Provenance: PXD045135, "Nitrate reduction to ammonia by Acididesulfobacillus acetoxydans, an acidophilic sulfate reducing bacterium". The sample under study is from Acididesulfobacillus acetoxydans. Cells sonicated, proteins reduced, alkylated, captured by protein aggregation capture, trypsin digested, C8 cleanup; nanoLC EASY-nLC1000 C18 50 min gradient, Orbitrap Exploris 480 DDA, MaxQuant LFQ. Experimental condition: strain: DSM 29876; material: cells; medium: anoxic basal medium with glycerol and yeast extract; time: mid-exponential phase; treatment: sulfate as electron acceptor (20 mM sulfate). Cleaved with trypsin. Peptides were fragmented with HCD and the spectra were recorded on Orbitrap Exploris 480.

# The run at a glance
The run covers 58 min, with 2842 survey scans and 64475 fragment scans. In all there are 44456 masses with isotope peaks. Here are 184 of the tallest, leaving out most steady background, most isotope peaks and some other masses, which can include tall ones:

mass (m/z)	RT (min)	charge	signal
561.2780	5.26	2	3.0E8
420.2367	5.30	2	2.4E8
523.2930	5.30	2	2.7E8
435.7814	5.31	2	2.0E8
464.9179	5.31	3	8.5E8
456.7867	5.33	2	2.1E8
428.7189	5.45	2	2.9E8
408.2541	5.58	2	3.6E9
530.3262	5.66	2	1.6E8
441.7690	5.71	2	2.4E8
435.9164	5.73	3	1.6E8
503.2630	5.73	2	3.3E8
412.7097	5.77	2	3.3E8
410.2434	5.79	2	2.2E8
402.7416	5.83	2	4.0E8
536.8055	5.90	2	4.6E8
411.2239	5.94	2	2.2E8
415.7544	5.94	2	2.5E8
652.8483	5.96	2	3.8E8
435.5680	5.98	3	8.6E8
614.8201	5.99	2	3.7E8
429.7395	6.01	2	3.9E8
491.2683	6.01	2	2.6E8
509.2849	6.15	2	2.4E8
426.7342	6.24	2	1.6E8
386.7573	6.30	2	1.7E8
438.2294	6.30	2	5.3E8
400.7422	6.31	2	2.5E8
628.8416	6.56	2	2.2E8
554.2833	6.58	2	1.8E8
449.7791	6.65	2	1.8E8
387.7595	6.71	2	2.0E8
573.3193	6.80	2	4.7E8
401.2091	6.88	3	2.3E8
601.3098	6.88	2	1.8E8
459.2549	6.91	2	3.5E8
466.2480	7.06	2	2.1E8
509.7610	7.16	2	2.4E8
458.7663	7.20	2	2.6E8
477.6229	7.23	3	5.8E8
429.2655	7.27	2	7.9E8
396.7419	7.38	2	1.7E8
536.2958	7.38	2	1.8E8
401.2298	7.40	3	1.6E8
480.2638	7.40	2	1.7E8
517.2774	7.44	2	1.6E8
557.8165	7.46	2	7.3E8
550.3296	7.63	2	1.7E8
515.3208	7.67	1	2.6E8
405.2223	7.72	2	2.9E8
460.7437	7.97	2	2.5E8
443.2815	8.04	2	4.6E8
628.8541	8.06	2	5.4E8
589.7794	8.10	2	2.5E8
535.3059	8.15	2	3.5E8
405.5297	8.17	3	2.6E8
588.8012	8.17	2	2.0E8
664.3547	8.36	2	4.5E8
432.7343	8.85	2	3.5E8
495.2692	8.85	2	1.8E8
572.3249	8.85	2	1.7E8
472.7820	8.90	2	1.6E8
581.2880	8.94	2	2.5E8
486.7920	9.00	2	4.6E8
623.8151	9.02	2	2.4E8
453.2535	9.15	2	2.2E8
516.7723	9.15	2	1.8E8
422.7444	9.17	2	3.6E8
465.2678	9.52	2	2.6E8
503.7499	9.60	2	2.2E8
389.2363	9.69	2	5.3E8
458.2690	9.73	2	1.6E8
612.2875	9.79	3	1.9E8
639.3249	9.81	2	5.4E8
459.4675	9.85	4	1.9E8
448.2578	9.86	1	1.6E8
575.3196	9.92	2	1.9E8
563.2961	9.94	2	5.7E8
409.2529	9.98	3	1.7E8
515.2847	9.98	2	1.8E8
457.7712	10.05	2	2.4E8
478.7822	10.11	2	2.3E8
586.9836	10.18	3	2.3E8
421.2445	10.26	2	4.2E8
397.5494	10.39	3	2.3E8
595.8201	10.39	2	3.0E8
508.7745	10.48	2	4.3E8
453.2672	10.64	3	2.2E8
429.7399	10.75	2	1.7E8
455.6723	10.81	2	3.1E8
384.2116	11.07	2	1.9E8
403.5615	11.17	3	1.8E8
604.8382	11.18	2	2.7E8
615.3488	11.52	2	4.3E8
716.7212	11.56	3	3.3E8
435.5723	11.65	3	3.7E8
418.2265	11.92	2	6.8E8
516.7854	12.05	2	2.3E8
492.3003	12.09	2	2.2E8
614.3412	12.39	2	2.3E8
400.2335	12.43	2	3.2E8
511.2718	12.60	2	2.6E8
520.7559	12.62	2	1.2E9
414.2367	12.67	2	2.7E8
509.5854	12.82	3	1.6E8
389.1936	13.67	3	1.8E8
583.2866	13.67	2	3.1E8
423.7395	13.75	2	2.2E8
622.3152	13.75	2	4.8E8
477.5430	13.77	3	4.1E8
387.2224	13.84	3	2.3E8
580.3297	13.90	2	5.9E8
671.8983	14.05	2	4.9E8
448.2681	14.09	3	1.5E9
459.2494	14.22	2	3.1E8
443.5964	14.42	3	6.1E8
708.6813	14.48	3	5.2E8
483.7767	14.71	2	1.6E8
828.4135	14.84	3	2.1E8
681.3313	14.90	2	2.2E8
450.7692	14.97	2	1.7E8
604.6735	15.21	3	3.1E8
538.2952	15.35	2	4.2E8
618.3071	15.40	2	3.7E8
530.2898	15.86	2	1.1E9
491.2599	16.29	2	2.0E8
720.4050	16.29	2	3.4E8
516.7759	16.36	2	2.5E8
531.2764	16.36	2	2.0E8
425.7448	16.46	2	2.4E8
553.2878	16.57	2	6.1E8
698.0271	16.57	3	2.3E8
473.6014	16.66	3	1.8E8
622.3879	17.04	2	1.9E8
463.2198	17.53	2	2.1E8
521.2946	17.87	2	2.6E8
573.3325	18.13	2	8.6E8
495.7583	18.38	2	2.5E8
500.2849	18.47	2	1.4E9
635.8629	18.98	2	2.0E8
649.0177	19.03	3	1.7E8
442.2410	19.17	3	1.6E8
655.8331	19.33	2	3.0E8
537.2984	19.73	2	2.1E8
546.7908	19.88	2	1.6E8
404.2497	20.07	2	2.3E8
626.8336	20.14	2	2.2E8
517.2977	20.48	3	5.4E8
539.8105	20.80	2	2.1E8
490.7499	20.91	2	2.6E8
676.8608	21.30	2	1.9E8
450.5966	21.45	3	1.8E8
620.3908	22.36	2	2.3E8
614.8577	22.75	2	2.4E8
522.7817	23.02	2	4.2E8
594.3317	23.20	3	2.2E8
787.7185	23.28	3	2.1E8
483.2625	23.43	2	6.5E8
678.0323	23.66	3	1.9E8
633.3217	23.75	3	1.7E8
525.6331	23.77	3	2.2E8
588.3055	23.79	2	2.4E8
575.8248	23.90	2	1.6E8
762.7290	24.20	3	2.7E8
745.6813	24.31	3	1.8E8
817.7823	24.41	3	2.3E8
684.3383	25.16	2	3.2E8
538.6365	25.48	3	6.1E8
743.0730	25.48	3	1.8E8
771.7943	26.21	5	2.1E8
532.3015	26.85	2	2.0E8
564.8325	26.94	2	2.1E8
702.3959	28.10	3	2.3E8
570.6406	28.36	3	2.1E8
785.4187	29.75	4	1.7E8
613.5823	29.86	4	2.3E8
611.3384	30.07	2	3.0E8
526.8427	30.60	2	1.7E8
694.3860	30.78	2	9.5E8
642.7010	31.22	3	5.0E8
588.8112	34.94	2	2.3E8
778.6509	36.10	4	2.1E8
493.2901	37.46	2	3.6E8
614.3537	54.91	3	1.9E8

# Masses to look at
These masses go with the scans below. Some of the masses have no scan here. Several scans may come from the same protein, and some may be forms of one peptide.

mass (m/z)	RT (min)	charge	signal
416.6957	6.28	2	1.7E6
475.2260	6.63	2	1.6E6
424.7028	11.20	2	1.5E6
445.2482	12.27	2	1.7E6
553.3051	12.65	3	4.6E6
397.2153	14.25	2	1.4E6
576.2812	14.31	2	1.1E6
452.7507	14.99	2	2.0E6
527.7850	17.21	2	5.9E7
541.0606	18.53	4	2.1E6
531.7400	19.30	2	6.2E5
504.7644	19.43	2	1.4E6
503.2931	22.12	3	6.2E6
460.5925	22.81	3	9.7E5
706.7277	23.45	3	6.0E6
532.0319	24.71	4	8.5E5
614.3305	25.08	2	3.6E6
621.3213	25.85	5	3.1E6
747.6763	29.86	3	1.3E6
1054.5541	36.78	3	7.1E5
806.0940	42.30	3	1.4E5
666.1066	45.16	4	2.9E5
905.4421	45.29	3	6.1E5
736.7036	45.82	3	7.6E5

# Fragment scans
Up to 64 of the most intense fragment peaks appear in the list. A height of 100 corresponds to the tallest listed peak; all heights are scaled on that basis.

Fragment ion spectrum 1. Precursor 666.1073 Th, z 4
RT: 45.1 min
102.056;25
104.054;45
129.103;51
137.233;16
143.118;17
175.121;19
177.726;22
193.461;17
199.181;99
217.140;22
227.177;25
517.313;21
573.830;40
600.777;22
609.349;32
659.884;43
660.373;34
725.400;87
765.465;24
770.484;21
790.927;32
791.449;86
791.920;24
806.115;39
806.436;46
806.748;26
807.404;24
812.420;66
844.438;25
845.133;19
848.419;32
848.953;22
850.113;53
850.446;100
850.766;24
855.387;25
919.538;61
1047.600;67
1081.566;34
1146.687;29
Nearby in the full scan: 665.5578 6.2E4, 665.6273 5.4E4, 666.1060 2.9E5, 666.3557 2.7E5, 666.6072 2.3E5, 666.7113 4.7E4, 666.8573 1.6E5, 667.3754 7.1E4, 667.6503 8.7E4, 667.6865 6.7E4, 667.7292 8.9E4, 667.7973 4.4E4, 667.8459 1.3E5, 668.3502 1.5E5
Labelled peaks: y_1 at 175.121; y_6 at 791.449; y_7 at 919.538; y_8 at 1047.600; y_9 at 1146.687; y_9++ at 573.830; y_10++ at 609.349; y_11++ at 659.884; y_12++ at 725.400; y_13++ at 790.927; y_14++ at 848.419; y_21+++ at 812.420; y_22+++ at 850.113; b_2 at 227.177; b_7 at 765.465; b_10 at 1081.566; a_2 at 199.181; immonium E at 102.056; immonium M at 104.054; y_22+++ iso1 at 850.446
Best match: ILARVPDNSDMMTAVQKFENLLR [very strong, 99%]
Source protein: Periplasmic binding protein domain (DEACI_1349, A0A8S0WXK9)

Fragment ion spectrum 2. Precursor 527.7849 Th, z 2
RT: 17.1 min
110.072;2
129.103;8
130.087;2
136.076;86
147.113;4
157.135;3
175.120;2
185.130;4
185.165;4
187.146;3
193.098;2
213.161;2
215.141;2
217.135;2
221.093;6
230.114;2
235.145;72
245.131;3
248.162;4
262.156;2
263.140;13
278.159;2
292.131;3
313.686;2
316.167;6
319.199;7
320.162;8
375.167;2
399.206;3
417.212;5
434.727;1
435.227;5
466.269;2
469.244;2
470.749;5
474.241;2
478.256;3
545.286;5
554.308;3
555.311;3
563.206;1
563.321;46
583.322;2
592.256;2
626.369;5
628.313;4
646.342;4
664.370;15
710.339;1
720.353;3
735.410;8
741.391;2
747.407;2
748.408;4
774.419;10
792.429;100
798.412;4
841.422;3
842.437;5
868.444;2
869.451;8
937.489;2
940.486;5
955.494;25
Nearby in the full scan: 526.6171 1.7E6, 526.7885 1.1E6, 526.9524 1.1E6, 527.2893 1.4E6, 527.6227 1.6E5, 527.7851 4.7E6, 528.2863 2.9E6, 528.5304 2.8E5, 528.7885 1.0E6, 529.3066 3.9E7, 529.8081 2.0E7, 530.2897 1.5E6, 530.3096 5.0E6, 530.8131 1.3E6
Labelled peaks: y_1 at 147.113; y_2 at 248.162; y_3 at 319.199; y_4 at 466.269; y_5 at 563.321; y_6 at 664.370; y_7 at 735.410; y_8 at 792.429; y_9 at 955.494; y_9++ at 478.256; b_2 at 263.140; b_3 at 320.162; y_1-H2O at 129.103; y_1-NH3 at 130.087; y_8-H2O at 774.419; y_9-H2O at 937.489; y_9-H2O++ at 469.244; b_2-H2O at 245.131; b_5-H2O at 474.241; a_2 at 235.145; int. YG-CO at 193.098; int. YG at 221.093; int. GAT at 230.114; int. YGA at 292.131; int. PFA at 316.167; immonium Y at 136.076
Best match: VYGATPFATK [very strong, 99%]
Source protein: Uncharacterized protein (DEACI_0266, A0A8S0X2Z7)

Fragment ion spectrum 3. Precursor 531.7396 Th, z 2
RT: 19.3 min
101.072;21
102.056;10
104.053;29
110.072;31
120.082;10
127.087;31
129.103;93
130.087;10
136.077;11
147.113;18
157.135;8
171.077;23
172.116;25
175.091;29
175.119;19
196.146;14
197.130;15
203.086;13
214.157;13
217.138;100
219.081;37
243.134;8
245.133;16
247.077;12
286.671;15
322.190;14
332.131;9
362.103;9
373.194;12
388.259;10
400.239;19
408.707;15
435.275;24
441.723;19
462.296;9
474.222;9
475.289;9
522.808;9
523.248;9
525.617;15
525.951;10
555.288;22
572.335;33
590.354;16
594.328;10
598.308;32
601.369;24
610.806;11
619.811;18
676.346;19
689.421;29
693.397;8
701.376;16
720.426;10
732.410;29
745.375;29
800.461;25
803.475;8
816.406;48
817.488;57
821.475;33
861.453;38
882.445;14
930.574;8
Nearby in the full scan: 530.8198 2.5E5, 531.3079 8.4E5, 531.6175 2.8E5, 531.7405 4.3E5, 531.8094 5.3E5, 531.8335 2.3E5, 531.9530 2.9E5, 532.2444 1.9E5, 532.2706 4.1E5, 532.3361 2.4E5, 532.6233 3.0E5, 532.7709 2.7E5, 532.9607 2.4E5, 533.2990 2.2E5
Labelled peaks: y_1 at 175.119; y_2 at 322.190; y_3 at 435.275; y_4 at 572.335; y_4++ at 286.671; y_5 at 701.376; y_6 at 816.406; y_6++ at 408.707; y_7++ at 474.222; b_2 at 247.077; b_3 at 362.103; a_2 at 219.081; immonium E at 102.056; immonium M at 104.053; immonium H at 110.072; immonium F at 120.082
Best match: DMDEHLFR [very strong, 99%]
Source protein: Uncharacterized protein (DEACI_0266, A0A8S0X2Z7)

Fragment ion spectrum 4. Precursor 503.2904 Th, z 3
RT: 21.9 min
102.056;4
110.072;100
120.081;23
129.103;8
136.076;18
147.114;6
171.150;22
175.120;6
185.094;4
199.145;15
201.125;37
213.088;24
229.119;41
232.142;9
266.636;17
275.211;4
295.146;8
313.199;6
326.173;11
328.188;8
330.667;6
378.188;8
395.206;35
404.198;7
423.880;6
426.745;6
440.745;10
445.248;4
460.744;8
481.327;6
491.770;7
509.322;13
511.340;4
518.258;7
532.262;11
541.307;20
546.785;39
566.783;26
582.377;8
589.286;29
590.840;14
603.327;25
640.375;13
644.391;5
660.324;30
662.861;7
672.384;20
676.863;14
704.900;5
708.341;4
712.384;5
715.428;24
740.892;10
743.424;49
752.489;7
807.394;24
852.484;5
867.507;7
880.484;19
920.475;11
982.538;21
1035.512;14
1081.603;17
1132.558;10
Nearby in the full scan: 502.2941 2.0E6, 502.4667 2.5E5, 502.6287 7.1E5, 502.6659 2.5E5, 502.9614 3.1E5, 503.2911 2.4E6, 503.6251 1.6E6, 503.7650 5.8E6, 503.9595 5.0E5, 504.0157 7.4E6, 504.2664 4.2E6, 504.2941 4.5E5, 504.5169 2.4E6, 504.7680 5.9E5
Labelled peaks: y_1 at 147.114; y_2 at 275.211; y_4 at 511.340; y_5 at 582.377; y_7 at 752.489; y_8 at 867.507; y_9 at 982.538; y_9++ at 491.770; y_10 at 1081.603; y_10++ at 541.307; y_11++ at 590.840; y_12++ at 640.375; y_13++ at 704.900; b_2 at 229.119; b_3 at 328.188; y_1-H2O at 129.103; b_13-H2O++ at 672.384; a_2 at 201.125; immonium E at 102.056; immonium H at 110.072
Best match: VEVVVDDGIAHVKK [very strong, 99%]
Source protein: Polyamine aminopropyltransferase (speE, A0A8S0W6K7)
Probable second peptide in the scan: GRVPVYAHPDLFAGHYGR [z=4] - y_1 at 175.120; y_2 at 232.142; b_3 at 313.199; y_3 at 395.206; b_5 at 509.322; y_4 at 532.262; y_5 at 589.286; y_6 at 660.324; b_7 at 743.424; y_7 at 807.394; b_8 at 880.484; y_8 at 920.475; y_9 at 1035.512; y_10 at 1132.558

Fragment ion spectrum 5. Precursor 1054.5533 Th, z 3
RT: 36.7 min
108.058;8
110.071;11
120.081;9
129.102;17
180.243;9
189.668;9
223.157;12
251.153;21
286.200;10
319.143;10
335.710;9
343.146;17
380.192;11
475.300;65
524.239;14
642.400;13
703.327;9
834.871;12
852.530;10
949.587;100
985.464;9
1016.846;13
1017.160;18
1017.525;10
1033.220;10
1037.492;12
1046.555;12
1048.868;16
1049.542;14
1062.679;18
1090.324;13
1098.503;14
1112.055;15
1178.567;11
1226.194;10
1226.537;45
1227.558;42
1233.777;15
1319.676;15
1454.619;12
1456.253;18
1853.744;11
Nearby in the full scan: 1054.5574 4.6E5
Labelled peaks: y_5 at 642.400; y_7 at 852.530; y_8 at 949.587; y_8++ at 475.300; y_9 at 1062.679; y_23++ at 1319.676; y_26++ at 1456.253; b_2 at 251.153; b_3 at 380.192; b_5 at 524.239; b_10 at 1098.503; b_11 at 1226.537; b_13 at 1454.619; b_15++ at 834.871; y_1-H2O at 129.102; a_2 at 223.157; precursor-NH3+++ at 1048.868; int. NFG at 319.143; immonium H at 110.071; immonium F at 120.081
Best match: HLEGSPSQDFQPMN[Deamidated]VNFGLLPPLPERIK [weak, 45%]; HLEGSPSQDFQPMNVNFGLLPPLPERIK at M+1 [very weak, 25%]; HLEGSPSQDFQPMNVN[Deamidated]FGLLPPLPERIK [very weak, 5%]
Source protein: Methylenetetrahydrofolate--tRNA-(uracil-5-)-methyltransferase TrmFO (trmFO, A0A8S0X6I7), if the peptide is right

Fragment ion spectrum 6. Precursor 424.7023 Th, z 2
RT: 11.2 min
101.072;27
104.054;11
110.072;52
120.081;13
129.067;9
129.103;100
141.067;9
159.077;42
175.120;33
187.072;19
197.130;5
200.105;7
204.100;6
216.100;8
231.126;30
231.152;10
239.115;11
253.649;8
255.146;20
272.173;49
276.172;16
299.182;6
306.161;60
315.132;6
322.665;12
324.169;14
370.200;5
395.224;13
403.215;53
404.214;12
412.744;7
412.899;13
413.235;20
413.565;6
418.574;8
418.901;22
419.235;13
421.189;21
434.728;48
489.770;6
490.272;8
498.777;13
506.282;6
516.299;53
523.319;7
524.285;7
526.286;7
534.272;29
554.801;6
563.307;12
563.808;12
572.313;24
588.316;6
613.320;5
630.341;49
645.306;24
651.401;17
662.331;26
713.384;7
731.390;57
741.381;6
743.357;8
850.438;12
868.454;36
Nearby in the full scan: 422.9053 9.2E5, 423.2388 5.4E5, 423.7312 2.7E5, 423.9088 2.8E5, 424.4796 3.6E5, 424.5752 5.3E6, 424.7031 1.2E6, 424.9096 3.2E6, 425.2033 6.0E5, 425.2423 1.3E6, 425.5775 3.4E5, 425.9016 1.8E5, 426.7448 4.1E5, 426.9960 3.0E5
Labelled peaks: y_1 at 175.120; y_2 at 306.161; y_3 at 421.189; y_4 at 534.272; y_5 at 662.331; b_2 at 187.072; b_3 at 315.132; y_5-NH3 at 645.306; y_5-H2O++ at 322.665; a_2 at 159.077; immonium Q at 101.072; immonium M at 104.054
Best match: DAQLDMR [very strong, 99%]
Source protein: Ribosomal RNA small subunit methyltransferase H (rsmH, A0A8S0XCW9)
Probable second peptide in the scan: KFKHTNIMPR [z=3] - y_2 at 272.173; b_2 at 276.172; y_3 at 403.215; y_4 at 516.299; y_5 at 630.341; y_6 at 731.390; y_7 at 868.454

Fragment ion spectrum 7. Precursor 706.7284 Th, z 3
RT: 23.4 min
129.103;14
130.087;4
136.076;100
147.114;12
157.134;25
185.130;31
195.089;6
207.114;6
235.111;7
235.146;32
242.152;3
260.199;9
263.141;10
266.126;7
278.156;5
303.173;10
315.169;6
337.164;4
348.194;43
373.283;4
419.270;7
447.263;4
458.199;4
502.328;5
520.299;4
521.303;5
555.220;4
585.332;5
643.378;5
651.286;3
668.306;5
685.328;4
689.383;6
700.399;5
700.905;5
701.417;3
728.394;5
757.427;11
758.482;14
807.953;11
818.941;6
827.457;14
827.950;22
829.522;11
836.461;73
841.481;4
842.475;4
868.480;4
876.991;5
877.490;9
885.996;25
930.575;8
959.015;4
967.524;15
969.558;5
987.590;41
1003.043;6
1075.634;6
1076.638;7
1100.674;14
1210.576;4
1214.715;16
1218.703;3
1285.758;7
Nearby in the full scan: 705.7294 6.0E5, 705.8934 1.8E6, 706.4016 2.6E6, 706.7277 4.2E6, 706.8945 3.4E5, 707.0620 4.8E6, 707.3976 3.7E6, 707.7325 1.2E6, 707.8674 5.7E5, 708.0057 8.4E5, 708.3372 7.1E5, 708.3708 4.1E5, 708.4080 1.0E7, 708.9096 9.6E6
Labelled peaks: y_1 at 147.114; y_2 at 260.199; y_3 at 373.283; y_4 at 502.328; y_7 at 758.482; y_8 at 829.522; y_9 at 930.575; y_10 at 987.590; y_11 at 1100.674; y_12 at 1214.715; y_13 at 1285.758; y_13++ at 643.378; y_14++ at 700.399; y_15++ at 757.427; y_16++ at 807.953; y_17++ at 836.461; y_18++ at 885.996; y_19++ at 967.524; y_20++ at 1003.043; b_2 at 185.130; b_3 at 348.194; b_4 at 447.263; y_1-H2O at 129.103; y_1-NH3 at 130.087; y_17-H2O++ at 827.457; y_17-NH3++ at 827.950; y_18-H2O++ at 876.991; y_18-NH3++ at 877.490; y_19-NH3++ at 959.015; a_2 at 157.134; a_4 at 419.270; int. AY-CO at 207.114; int. AY at 235.111; int. YV-CO at 235.146; int. YV at 263.141; immonium Y at 136.076; y_14++ iso1 at 700.905
Best match: LAYVGTNNANLGTAGAKEILK [very strong, 99%]
Source protein: Periplasmic binding protein domain (DEACI_1349, A0A8S0WXK9)

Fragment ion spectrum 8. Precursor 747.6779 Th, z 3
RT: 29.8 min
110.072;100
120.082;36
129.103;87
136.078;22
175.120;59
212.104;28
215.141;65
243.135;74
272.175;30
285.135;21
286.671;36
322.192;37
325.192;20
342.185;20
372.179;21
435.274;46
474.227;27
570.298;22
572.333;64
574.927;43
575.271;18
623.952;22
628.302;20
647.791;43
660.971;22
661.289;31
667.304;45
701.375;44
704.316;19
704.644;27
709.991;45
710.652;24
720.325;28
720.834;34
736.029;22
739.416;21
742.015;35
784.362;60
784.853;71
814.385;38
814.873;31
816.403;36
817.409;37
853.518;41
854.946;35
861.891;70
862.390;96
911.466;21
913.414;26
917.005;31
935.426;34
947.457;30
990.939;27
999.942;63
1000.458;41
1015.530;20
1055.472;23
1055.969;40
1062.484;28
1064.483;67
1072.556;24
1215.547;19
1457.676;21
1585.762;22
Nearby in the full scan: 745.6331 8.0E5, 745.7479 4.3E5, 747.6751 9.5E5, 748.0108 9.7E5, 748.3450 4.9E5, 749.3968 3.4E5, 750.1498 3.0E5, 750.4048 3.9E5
Against scan 3, the neutral mass is about 1178.55 Da heavier. Shared peaks include that scan's y_1, y_2, y_3, y_4, y_4++, y_5, y_6 and y_7++.
Labelled peaks: y_1 at 175.120; y_2 at 322.192; y_3 at 435.274; y_4 at 572.333; y_4++ at 286.671; y_5 at 701.375; y_6 at 816.403; y_7 at 947.457; y_7++ at 474.227; y_8 at 1062.484; y_9 at 1215.547; y_11 at 1457.676; y_13++ at 861.891; y_14++ at 935.426; y_14+++ at 623.952; y_15++ at 999.942; y_16++ at 1064.483; b_2 at 243.135; b_3 at 372.179; b_6 at 784.362; b_7 at 913.414; b_10++ at 647.791; y_5-H2O++ at 342.185; y_11-H2O++ at 720.325; y_12-NH3++ at 784.853; y_15-H2O++ at 990.939; y_16-H2O++ at 1055.472; y_16-NH3++ at 1055.969; b_11-H2O++ at 704.316; a_2 at 215.141; int. FH at 285.135; immonium H at 110.072; immonium F at 120.082; y_6 iso1 at 817.409; y_13++ iso1 at 862.390
Best match: IEEFHQEIH[Oxidation]DMDEHLFR [strong, 90%]; IEEFHQEIHDM[Oxidation]DEHLFR [very weak, 10%]
Source protein: Uncharacterized protein (DEACI_0266, A0A8S0X2Z7)

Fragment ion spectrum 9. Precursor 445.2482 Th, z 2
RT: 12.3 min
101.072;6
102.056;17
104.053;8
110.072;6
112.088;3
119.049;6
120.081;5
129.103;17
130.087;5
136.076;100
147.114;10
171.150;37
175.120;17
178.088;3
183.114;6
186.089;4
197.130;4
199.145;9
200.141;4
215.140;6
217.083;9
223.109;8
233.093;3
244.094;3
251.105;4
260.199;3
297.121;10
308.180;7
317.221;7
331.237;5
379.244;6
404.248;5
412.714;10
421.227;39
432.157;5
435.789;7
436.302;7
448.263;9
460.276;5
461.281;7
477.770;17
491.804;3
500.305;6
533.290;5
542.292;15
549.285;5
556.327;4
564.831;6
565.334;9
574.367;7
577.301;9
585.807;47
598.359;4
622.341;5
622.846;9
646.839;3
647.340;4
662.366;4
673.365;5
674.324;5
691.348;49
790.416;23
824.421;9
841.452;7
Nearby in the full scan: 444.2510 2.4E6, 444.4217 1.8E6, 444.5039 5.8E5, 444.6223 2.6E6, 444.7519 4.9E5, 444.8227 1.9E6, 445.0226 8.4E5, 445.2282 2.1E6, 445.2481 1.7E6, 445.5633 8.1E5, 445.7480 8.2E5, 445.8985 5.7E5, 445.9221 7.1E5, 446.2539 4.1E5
Labelled peaks: y_1 at 147.114; y_2 at 260.199; y_3 at 317.221; y_4 at 448.263; y_5 at 577.301; y_6 at 691.348; y_7 at 790.416; b_2 at 199.145; y_1-H2O at 129.103; y_1-NH3 at 130.087; y_6-NH3 at 674.324; a_2 at 171.150; int. NEMG at 432.157; immonium E at 102.056; immonium M at 104.053
Best match: VVNEMGLK [very strong, 99%]
Source protein: Periplasmic binding protein domain (DEACI_1349, A0A8S0WXK9)

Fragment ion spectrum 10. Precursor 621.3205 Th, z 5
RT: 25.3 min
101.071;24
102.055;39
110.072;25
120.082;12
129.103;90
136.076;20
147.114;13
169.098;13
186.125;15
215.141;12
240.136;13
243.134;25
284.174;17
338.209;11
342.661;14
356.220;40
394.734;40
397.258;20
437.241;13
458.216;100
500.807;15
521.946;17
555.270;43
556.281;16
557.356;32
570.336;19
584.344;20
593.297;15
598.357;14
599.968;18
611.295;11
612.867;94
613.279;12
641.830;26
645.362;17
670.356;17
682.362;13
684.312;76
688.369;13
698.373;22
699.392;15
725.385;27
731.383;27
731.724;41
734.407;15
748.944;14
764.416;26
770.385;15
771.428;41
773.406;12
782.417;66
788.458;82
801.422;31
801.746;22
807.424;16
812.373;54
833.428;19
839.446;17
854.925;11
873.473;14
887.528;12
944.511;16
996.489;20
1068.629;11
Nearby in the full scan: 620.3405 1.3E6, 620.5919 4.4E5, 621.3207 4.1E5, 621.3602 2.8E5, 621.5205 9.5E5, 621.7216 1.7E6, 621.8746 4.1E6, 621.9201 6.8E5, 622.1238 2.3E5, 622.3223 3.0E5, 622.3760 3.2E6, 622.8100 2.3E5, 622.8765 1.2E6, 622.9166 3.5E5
Labelled peaks: y_1 at 147.114; y_2 at 284.174; y_3 at 397.258; y_6 at 670.356; y_7 at 833.428; y_8 at 996.489; y_11++ at 641.830; y_12++ at 698.373; y_14++ at 782.417; y_14+++ at 521.946; y_17+++ at 645.362; y_18+++ at 688.369; y_19+++ at 731.383; y_20+++ at 764.416; b_3 at 458.216; b_4 at 555.270; b_5 at 684.312; b_5++ at 342.661; b_6 at 812.373; b_12++ at 770.385; y_1-H2O at 129.103; y_13-NH3++ at 725.385; y_14-H2O++ at 773.406; int. PA at 169.098; int. TKYY at 556.281; immonium Q at 101.071; immonium E at 102.055; immonium H at 110.072; immonium Y at 136.076; y_19+++ iso1 at 731.724
Best match: RWDPEQVEEEKIPALGTKYYSADIHK [very strong, 99%]
Source protein: Polyamine aminopropyltransferase (speE, A0A8S0W6K7)
Probable second peptide in the scan: ELLVPVFRGGR [z=2] - b_2 at 243.134; b_3 at 356.220; y_7 at 788.458; y_8 at 887.528; b_10 at 1068.629

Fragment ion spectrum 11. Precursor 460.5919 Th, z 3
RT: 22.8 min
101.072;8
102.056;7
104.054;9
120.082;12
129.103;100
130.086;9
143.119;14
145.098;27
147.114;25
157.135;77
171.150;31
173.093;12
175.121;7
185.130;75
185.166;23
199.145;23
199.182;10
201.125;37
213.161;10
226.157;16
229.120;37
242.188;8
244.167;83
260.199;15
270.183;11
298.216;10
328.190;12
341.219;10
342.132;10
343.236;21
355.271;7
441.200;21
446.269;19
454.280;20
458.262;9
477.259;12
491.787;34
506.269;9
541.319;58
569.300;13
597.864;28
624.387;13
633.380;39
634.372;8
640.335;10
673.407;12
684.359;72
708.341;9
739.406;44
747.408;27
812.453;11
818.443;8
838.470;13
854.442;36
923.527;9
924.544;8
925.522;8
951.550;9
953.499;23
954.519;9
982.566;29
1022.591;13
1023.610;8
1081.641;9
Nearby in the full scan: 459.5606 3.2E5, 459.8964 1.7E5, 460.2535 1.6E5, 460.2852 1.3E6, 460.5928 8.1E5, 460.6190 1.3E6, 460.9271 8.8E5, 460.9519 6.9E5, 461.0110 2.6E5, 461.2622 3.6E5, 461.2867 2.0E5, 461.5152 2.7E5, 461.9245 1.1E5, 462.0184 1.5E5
Relative to scan 4, the neutral mass is about 128.10 Da lighter. The peaks in common include scan 4's b_2, b_3 and y_1. Moved by the same mass, divided by the ion's charge: that scan's y_5 to 454.280 (y_4 here), y_7 to 624.387 (y_6 here), y_9 to 854.442 (y_8 here), y_10++ to 477.259 (y_9++ here).
Labelled peaks: y_1 at 147.114; y_4 at 454.280; y_6 at 624.387; y_8 at 854.442; y_9++ at 477.259; b_2 at 229.120; b_3 at 328.190; y_1-H2O at 129.103; y_1-NH3 at 130.086; a_2 at 201.125; immonium E at 102.056
Best match: VEVVVDDGIAHVK [very strong, 99%]
Source protein: Polyamine aminopropyltransferase (speE, A0A8S0W6K7)
Probable second peptide in the scan: IAIVGLKPEDVPK [z=3] - b_2 at 185.130; y_2 at 244.167; b_3 at 298.216; y_3 at 343.236; y_4 at 458.262; y_6 at 684.359; y_7 at 812.453; y_9 at 982.566

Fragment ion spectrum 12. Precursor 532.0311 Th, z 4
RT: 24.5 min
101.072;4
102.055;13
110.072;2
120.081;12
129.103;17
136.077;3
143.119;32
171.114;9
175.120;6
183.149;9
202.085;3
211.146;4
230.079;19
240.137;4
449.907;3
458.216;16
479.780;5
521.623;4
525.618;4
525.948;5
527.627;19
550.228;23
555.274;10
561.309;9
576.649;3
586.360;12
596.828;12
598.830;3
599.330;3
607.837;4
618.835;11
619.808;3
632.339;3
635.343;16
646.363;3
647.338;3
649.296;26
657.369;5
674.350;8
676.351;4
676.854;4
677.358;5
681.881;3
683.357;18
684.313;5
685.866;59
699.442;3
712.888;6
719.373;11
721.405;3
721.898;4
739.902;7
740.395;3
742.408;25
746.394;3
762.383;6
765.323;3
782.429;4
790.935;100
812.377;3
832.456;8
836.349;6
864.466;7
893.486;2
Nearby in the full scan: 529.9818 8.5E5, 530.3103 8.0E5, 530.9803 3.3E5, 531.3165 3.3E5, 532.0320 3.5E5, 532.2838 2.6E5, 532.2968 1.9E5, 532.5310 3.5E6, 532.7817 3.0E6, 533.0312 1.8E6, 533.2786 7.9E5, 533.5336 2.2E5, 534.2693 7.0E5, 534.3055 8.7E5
Against scan 10, this peptide measures about 977.47 Da lighter. Recurring here: scan 10's b_3, b_4, b_5 and b_6.
Labelled peaks: y_6 at 586.360; y_7 at 699.442; y_11++ at 607.837; y_12++ at 657.369; y_13++ at 721.405; b_3 at 458.216; b_4 at 555.274; b_5 at 684.313; b_6 at 812.377; y_1-H2O at 129.103; y_11-H2O++ at 598.830; y_11-NH3++ at 599.330; y_13-NH3++ at 712.888; immonium Q at 101.072; immonium E at 102.055
Best match: RWDPEQVEEEKIPALGTK [strong, 90%]
Source protein: Polyamine aminopropyltransferase (speE, A0A8S0W6K7)
Probable second peptide in the scan: RYDDVLEFEKLSAEERK [z=4] - b_4 at 550.228; y_5 at 632.339; b_5 at 649.296; y_6 at 719.373; b_6 at 762.383; y_7 at 832.456

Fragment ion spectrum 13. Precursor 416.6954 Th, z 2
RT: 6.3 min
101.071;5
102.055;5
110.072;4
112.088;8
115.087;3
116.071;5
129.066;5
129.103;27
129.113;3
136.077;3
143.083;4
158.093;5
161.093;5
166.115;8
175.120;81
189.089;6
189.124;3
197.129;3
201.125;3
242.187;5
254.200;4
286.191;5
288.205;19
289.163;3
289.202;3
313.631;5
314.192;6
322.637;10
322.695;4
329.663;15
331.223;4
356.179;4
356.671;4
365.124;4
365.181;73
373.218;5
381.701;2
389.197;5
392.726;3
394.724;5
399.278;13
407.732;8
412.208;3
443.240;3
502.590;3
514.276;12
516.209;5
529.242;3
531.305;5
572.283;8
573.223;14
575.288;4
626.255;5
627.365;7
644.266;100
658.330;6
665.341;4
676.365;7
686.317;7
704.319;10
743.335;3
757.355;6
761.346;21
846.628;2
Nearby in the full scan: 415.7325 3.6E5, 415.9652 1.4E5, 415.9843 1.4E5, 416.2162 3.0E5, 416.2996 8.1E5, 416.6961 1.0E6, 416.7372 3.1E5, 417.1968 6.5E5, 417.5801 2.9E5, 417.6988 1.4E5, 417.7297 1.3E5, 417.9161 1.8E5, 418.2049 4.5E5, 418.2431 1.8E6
Labelled peaks: y_2 at 189.124; y_5 at 575.288; y_6 at 704.319; y_7 at 761.346; b_2 at 129.066; b_5 at 529.242; b_6 at 644.266; b_6++ at 322.637; b_7 at 757.355; y_6-H2O at 686.317; y_7-H2O at 743.335; b_6-H2O at 626.255; b_6-H2O++ at 313.631; a_2 at 101.071; int. ERDD at 516.209; immonium E at 102.055; immonium R-NH3 at 112.088; immonium R at 129.113
Best match: AGERDDLG [very strong, 99%]
Source protein: Methylenetetrahydrofolate--tRNA-(uracil-5-)-methyltransferase TrmFO (trmFO, A0A8S0X6I7)

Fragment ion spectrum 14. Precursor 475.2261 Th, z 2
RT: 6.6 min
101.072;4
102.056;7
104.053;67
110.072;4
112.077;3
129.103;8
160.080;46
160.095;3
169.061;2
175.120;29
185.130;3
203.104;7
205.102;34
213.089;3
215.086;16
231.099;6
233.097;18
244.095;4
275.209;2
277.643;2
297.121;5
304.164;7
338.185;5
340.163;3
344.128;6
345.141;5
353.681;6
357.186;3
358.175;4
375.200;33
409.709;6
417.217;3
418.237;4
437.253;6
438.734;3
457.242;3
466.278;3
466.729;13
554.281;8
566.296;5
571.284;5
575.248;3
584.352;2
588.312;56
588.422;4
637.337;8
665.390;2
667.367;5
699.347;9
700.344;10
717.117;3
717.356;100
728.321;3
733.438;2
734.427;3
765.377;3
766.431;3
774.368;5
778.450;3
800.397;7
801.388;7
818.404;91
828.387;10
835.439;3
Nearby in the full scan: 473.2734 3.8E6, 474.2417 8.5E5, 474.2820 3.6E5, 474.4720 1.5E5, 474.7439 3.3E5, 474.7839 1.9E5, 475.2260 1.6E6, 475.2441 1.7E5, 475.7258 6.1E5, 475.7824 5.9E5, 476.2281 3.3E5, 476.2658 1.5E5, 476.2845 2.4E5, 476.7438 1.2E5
Labelled peaks: y_1 at 175.120; y_2 at 304.164; y_3 at 375.200; y_5 at 588.312; y_6 at 717.356; y_7 at 818.404; y_7++ at 409.709; b_2 at 233.097; b_5 at 575.248; y_3-H2O at 357.186; y_3-NH3 at 358.175; y_4-NH3 at 457.242; y_5-NH3 at 571.284; y_6-H2O at 699.347; y_7-H2O at 800.397; b_2-H2O at 215.086; b_3-H2O at 344.128; a_2 at 205.102; int. TE-CO at 203.104; int. TE-H2O at 213.089; int. TE at 231.099; int. EN at 244.095; int. TEN at 345.141; immonium E at 102.056; immonium M at 104.053
Best match: MTENVAER [very strong, 99%]
Source protein: Benzoate transport protein (DEACI_1583, A0A8S0X4N3)

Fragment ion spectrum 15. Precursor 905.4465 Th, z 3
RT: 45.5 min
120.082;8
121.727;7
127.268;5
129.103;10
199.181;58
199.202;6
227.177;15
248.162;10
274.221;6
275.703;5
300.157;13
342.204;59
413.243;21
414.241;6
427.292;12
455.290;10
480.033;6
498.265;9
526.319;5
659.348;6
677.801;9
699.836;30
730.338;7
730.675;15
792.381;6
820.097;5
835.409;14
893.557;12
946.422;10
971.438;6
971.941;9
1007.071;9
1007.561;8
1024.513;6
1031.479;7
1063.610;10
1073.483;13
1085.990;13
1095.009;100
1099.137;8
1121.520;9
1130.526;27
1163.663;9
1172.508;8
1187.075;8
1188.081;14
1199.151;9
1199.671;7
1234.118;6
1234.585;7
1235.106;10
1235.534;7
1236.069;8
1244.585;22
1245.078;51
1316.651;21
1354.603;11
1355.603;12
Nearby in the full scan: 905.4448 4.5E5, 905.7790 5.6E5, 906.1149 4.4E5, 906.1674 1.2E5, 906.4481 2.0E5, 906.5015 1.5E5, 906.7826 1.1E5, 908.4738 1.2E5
Labelled peaks: y_2 at 248.162; y_13 at 1354.603; y_13++ at 677.801; y_18++ at 946.422; y_21++ at 1095.009; y_22++ at 1130.526; y_23++ at 1187.075; y_24++ at 1244.585; b_2 at 227.177; b_3 at 342.204; b_4 at 455.290; y_1-H2O at 129.103; y_21-H2O++ at 1085.990; y_22-H2O++ at 1121.520; y_24-NH3++ at 1236.069; a_2 at 199.181; a_4 at 427.292; int. DLA at 300.157; int. IDLA at 413.243; immonium F at 120.082; y_24++ iso1 at 1245.078; y_13 iso1 at 1355.603
Best match: LIDLAPSIAGFFDPNNGGLSQTAETK with a potassium ion in place of a proton (+37.956 Da); the site is not settled [weak, 40%]
Source protein: Uncharacterized protein (DEACI_0266, A0A8S0X2Z7), if the peptide is right

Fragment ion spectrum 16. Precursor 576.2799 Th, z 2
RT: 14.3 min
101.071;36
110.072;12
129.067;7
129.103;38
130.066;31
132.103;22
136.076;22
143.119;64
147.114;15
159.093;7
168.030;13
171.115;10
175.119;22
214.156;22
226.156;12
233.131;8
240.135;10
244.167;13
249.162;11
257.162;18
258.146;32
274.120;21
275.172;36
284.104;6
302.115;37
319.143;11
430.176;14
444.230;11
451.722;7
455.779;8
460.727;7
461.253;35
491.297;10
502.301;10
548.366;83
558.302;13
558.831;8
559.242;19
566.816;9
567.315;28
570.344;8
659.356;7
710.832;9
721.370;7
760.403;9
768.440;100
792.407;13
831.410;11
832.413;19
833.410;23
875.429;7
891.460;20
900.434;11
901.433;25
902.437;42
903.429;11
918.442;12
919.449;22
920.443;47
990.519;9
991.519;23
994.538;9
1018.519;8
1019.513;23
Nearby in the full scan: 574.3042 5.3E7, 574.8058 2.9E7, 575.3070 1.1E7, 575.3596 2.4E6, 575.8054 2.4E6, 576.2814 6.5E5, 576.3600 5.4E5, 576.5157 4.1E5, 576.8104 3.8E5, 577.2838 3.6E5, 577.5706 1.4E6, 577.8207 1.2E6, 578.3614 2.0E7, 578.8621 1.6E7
Labelled peaks: -
Best match: no peptide assigned

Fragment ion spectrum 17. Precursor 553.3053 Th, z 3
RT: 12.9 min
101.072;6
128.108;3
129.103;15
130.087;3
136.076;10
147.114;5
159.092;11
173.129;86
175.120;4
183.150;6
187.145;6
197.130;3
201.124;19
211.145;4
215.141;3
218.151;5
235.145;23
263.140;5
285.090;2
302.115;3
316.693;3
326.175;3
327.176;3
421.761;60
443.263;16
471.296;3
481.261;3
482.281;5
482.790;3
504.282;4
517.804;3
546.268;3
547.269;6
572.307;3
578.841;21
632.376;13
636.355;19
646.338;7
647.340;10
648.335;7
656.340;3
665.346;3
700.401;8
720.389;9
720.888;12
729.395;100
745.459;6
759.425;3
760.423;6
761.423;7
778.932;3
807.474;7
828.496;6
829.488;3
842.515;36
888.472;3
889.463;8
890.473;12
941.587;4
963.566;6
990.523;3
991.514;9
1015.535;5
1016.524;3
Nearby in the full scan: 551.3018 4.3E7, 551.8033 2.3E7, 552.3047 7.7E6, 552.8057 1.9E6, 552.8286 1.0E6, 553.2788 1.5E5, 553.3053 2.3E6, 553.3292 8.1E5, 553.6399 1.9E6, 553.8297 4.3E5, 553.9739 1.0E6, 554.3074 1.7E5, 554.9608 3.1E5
Labelled peaks: y_1 at 147.114; y_2 at 218.151; y_5 at 443.263; y_6 at 572.307; y_7 at 700.401; y_8 at 828.496; y_9 at 941.587; y_9++ at 471.296; y_11++ at 578.841; y_12++ at 636.355; y_13++ at 729.395; y_14++ at 778.932; b_2 at 201.124; b_13++ at 720.888; y_1-H2O at 129.103; y_1-NH3 at 130.087; y_13-H2O++ at 720.389; b_11-NH3++ at 648.335; a_2 at 173.129; int. WD at 302.115; immonium Q at 101.072; immonium W at 159.092
Best match: TVWDSQLKKEPGAAK [very strong, 99%]
Source protein: Uncharacterized protein (DEACI_0266, A0A8S0X2Z7)
Probable second peptide in the scan: YVPLKESIR [z=2] - y_1 at 175.120; b_2 at 263.140; y_4 at 504.282; y_5 at 632.376; y_6 at 745.459; y_7 at 842.515

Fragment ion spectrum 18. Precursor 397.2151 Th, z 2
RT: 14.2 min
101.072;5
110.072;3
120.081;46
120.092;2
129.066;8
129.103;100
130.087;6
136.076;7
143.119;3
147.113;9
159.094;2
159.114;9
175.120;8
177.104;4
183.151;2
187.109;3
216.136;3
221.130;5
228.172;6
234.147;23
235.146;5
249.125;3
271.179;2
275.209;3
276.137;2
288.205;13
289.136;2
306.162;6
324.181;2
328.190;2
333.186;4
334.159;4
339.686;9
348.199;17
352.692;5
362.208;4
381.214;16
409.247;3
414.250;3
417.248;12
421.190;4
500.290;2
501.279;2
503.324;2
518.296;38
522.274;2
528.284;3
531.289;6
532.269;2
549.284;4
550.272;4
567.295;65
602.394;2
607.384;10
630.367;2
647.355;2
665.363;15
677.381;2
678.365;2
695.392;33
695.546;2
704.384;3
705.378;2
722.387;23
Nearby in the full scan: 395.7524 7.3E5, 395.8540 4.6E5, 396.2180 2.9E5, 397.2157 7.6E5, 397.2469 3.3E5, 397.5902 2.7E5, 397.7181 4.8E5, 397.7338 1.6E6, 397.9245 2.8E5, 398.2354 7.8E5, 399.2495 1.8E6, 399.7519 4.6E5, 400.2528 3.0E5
Labelled peaks: y_1 at 175.120; y_2 at 288.205; y_3 at 417.248; y_4 at 518.296; y_5 at 665.363; y_5++ at 333.186; y_6 at 722.387; b_2 at 129.066; b_3 at 276.137; y_2-NH3 at 271.179; y_4-H2O at 500.290; y_5-H2O at 647.355; y_5-H2O++ at 324.181; y_6-H2O++ at 352.692; a_2 at 101.072; immonium F at 120.081
Best match: AGFTEIR [very strong, 99%]
Source protein: HicA mRNA interferase family (DEACI_1981, A0A8S0XYQ7)

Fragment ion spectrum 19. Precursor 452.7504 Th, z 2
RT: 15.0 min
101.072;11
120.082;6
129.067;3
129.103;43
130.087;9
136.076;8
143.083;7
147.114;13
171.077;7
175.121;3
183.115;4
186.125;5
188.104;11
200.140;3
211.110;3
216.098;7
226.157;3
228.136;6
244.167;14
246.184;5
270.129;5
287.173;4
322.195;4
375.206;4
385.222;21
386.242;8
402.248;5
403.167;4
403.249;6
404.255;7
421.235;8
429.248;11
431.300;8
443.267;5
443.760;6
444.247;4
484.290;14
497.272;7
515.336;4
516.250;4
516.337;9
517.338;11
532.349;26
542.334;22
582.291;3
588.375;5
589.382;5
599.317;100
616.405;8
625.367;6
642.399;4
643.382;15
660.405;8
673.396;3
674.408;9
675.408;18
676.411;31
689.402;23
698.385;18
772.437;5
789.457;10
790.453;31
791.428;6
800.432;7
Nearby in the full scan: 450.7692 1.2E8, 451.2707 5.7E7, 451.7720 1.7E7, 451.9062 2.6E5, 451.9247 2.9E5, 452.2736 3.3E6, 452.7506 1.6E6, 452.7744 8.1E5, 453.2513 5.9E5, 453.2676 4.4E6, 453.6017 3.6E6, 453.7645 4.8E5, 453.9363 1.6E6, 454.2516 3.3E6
Labelled peaks: y_1 at 147.114; y_2 at 244.167; y_4 at 429.248; y_5 at 542.334; y_6 at 689.402; y_7 at 790.453; b_2 at 216.098; y_1-H2O at 129.103; y_1-NH3 at 130.087; y_2-H2O at 226.157; y_7-H2O at 772.437; a_2 at 188.104; int. FLN at 375.206; immonium F at 120.082
Best match: NTFLNAPK [very strong, 99%]
Source protein: Methylenetetrahydrofolate--tRNA-(uracil-5-)-methyltransferase TrmFO (trmFO, A0A8S0X6I7)
Probable second peptide in the scan: RIDVDVQTGKVK [z=3] - y_2 at 246.184; b_3 at 385.222; y_4 at 431.300; b_4 at 484.290; y_5 at 532.349; b_5 at 599.317; y_6 at 660.405; b_6 at 698.385

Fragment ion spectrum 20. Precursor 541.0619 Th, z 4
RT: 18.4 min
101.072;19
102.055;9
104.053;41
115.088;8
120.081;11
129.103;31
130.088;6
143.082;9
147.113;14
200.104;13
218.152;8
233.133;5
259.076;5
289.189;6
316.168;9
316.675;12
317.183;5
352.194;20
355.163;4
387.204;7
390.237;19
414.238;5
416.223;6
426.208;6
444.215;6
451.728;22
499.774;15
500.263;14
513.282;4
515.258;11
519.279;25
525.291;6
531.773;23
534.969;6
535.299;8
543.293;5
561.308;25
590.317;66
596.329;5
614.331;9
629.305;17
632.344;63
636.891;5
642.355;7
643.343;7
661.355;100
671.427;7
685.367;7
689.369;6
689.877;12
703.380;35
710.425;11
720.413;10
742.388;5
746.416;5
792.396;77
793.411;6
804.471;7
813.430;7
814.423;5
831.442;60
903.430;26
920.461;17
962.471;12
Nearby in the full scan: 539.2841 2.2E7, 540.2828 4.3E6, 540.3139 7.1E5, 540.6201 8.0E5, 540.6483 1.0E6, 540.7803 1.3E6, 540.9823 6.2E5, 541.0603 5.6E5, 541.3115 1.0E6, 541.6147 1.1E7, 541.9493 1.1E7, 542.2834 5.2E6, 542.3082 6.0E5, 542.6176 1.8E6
Labelled peaks: y_4 at 500.263; y_5 at 629.305; y_6 at 742.388; b_13++ at 710.425; b_12-H2O++ at 636.891; immonium E at 102.055
Best match: LLNRKPVLPSATEIENNPR [weak, 60%]
Source protein: Ribosomal RNA small subunit methyltransferase H (rsmH, A0A8S0XCW9), if the peptide is right

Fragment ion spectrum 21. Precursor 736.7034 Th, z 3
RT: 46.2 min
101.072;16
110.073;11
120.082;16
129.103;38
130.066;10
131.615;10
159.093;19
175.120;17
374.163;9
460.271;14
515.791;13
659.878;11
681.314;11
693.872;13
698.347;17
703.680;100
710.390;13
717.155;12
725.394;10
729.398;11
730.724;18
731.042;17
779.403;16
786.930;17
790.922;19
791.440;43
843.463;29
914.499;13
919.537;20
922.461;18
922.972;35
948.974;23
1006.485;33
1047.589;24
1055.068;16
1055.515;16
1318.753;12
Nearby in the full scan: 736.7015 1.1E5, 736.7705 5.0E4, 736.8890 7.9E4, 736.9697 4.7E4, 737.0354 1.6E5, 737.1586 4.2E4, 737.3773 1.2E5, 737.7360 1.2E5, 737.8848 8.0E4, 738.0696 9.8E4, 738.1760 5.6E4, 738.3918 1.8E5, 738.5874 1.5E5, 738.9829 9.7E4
Relative to scan 1, the neutral mass is about 453.31 Da lighter. The peaks in common include that scan's y_1, y_6, y_7, y_8, y_11++, y_12++ and y_13++.
Labelled peaks: y_1 at 175.120; y_6 at 791.440; y_7 at 919.537; y_7++ at 460.271; y_8 at 1047.589; y_11 at 1318.753; y_11++ at 659.878; y_12++ at 725.394; y_13++ at 790.922; y_16++ at 948.974; y_17++ at 1006.485; y_18+++ at 703.680; y_8-NH3++ at 515.791; immonium Q at 101.072; immonium F at 120.082
Best match: VPDNSDMMTAVQKFENLLR [very strong, 99%]
Source protein: Periplasmic binding protein domain (DEACI_1349, A0A8S0WXK9)

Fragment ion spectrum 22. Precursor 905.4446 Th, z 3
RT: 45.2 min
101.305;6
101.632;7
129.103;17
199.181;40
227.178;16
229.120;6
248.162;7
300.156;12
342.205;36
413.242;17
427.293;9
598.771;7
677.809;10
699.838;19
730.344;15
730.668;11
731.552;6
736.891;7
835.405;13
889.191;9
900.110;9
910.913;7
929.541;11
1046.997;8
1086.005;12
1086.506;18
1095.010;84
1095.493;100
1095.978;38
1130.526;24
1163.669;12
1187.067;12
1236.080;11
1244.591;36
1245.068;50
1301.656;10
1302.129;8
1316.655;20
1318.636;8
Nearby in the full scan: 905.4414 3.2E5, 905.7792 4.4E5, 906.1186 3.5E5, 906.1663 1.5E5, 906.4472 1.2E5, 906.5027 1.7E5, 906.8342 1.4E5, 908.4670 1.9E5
Labelled peaks: y_2 at 248.162; y_13 at 1316.655; y_17++ at 910.913; y_21++ at 1095.010; y_22++ at 1130.526; y_23++ at 1187.067; y_24++ at 1244.591; b_2 at 227.178; b_3 at 342.205; y_1-H2O at 129.103; y_21-H2O++ at 1086.005; y_21-NH3++ at 1086.506; y_24-NH3++ at 1236.080; a_2 at 199.181; int. ID at 229.120; int. DLA at 300.156; int. IDLA at 413.242
Best match: LIDLAPSIAGFFDPNNGGLSQTAETK + a potassium ion in place of a proton (+37.956 Da) (site open) [weak, 40%]
Source protein: Uncharacterized protein (DEACI_0266, A0A8S0X2Z7), if the peptide is right

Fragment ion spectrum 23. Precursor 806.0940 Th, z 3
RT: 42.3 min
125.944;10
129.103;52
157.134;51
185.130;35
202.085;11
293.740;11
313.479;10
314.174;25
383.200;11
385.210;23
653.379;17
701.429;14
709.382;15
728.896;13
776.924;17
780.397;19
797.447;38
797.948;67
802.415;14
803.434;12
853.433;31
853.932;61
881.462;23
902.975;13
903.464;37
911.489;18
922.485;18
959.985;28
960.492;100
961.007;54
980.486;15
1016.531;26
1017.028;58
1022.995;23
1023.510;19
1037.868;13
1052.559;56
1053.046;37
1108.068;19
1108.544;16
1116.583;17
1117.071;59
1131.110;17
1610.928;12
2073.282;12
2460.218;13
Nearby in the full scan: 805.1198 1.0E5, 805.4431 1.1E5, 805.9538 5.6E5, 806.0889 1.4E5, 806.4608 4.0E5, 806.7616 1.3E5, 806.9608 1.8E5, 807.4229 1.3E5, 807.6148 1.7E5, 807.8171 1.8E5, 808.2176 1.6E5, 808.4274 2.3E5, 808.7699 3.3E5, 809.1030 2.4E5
Labelled peaks: y_16++ at 853.433; y_17++ at 902.975; y_18++ at 959.985; y_19++ at 1016.531; y_21++ at 1116.583; b_2 at 185.130; b_3 at 314.174; b_4 at 385.210; y_21-NH3++ at 1108.068; a_2 at 157.134; y_16++ iso1 at 853.932; y_19++ iso1 at 1017.028
Best match: ALEALNVFLAESGLRAGERDDLG [strong, 90%]
Source protein: Methylenetetrahydrofolate--tRNA-(uracil-5-)-methyltransferase TrmFO (trmFO, A0A8S0X6I7)

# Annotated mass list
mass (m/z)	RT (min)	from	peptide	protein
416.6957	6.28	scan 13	AGERDDLG	trmFO
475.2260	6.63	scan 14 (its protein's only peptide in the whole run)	MTENVAER	Benzoate transport protein (A0A8S0X4N3) (rests on one peptide)
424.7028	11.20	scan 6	DAQLDMR	rsmH
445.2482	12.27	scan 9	VVNEMGLK	Periplasmic binding protein domain (A0A8S0WXK9)
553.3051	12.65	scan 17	TVWDSQLKKEPGAAK	Uncharacterized protein (A0A8S0X2Z7)
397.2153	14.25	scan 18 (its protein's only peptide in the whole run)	AGFTEIR	HicA mRNA interferase family (A0A8S0XYQ7) (rests on one peptide)
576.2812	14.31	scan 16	not assigned	-
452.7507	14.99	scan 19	NTFLNAPK	trmFO
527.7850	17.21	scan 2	VYGATPFATK	Uncharacterized protein (A0A8S0X2Z7)
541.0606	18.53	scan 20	LLNRKPVLPSATEIENNPR (uncertain)	rsmH, if the peptide is right
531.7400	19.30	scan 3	DMDEHLFR	Uncharacterized protein (A0A8S0X2Z7)
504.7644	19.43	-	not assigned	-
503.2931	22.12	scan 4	VEVVVDDGIAHVKK	speE
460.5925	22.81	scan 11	VEVVVDDGIAHVK	speE
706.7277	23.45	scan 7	LAYVGTNNANLGTAGAKEILK	Periplasmic binding protein domain (A0A8S0WXK9)
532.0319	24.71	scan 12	RWDPEQVEEEKIPALGTK	speE
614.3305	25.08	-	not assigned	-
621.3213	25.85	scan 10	RWDPEQVEEEKIPALGTKYYSADIHK	speE
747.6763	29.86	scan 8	IEEFHQEIH[Oxidation]DMDEHLFR (site uncertain)	Uncharacterized protein (A0A8S0X2Z7)
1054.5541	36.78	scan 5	HLEGSPSQDFQPMN[Deamidated]VNFGLLPPLPERIK (only a guess)	trmFO, if the peptide is right
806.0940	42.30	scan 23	ALEALNVFLAESGLRAGERDDLG	trmFO
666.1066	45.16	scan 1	ILARVPDNSDMMTAVQKFENLLR	Periplasmic binding protein domain (A0A8S0WXK9)
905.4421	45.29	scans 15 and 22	LIDLAPSIAGFFDPNNGGLSQTAETK plus a potassium ion in place of a proton (+37.956 Da), site not determined (only a guess)	Uncharacterized protein (A0A8S0X2Z7), if the peptide is right
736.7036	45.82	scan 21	VPDNSDMMTAVQKFENLLR	Periplasmic binding protein domain (A0A8S0WXK9)

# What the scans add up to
- Scans 1, 7, 9 and 21: 4 peptides of Periplasmic binding protein domain (DEACI_1349, A0A8S0WXK9). These scans cover residues 137-157, 197-219 and 241-248 of its 330 residues.
- Scans 2, 3, 8 and 17: 4 peptides of Uncharacterized protein (DEACI_0266, A0A8S0X2Z7). These scans cover residues 190-204, 231-247 and 254-263 of its 264 residues. Scans 15 and 22 may belong here too.
- Scans 4, 10, 11 and 12: 4 peptides of Polyamine aminopropyltransferase (speE, A0A8S0W6K7). These scans cover residues 132-145 and 237-262 of its 276 residues.
- Scans 13, 19 and 23: 3 peptides of Methylenetetrahydrofolate--tRNA-(uracil-5-)-methyltransferase TrmFO (trmFO, A0A8S0X6I7). These scans cover residues 311-318 and 422-444 of its 444 residues. Scan 5 may belong here too.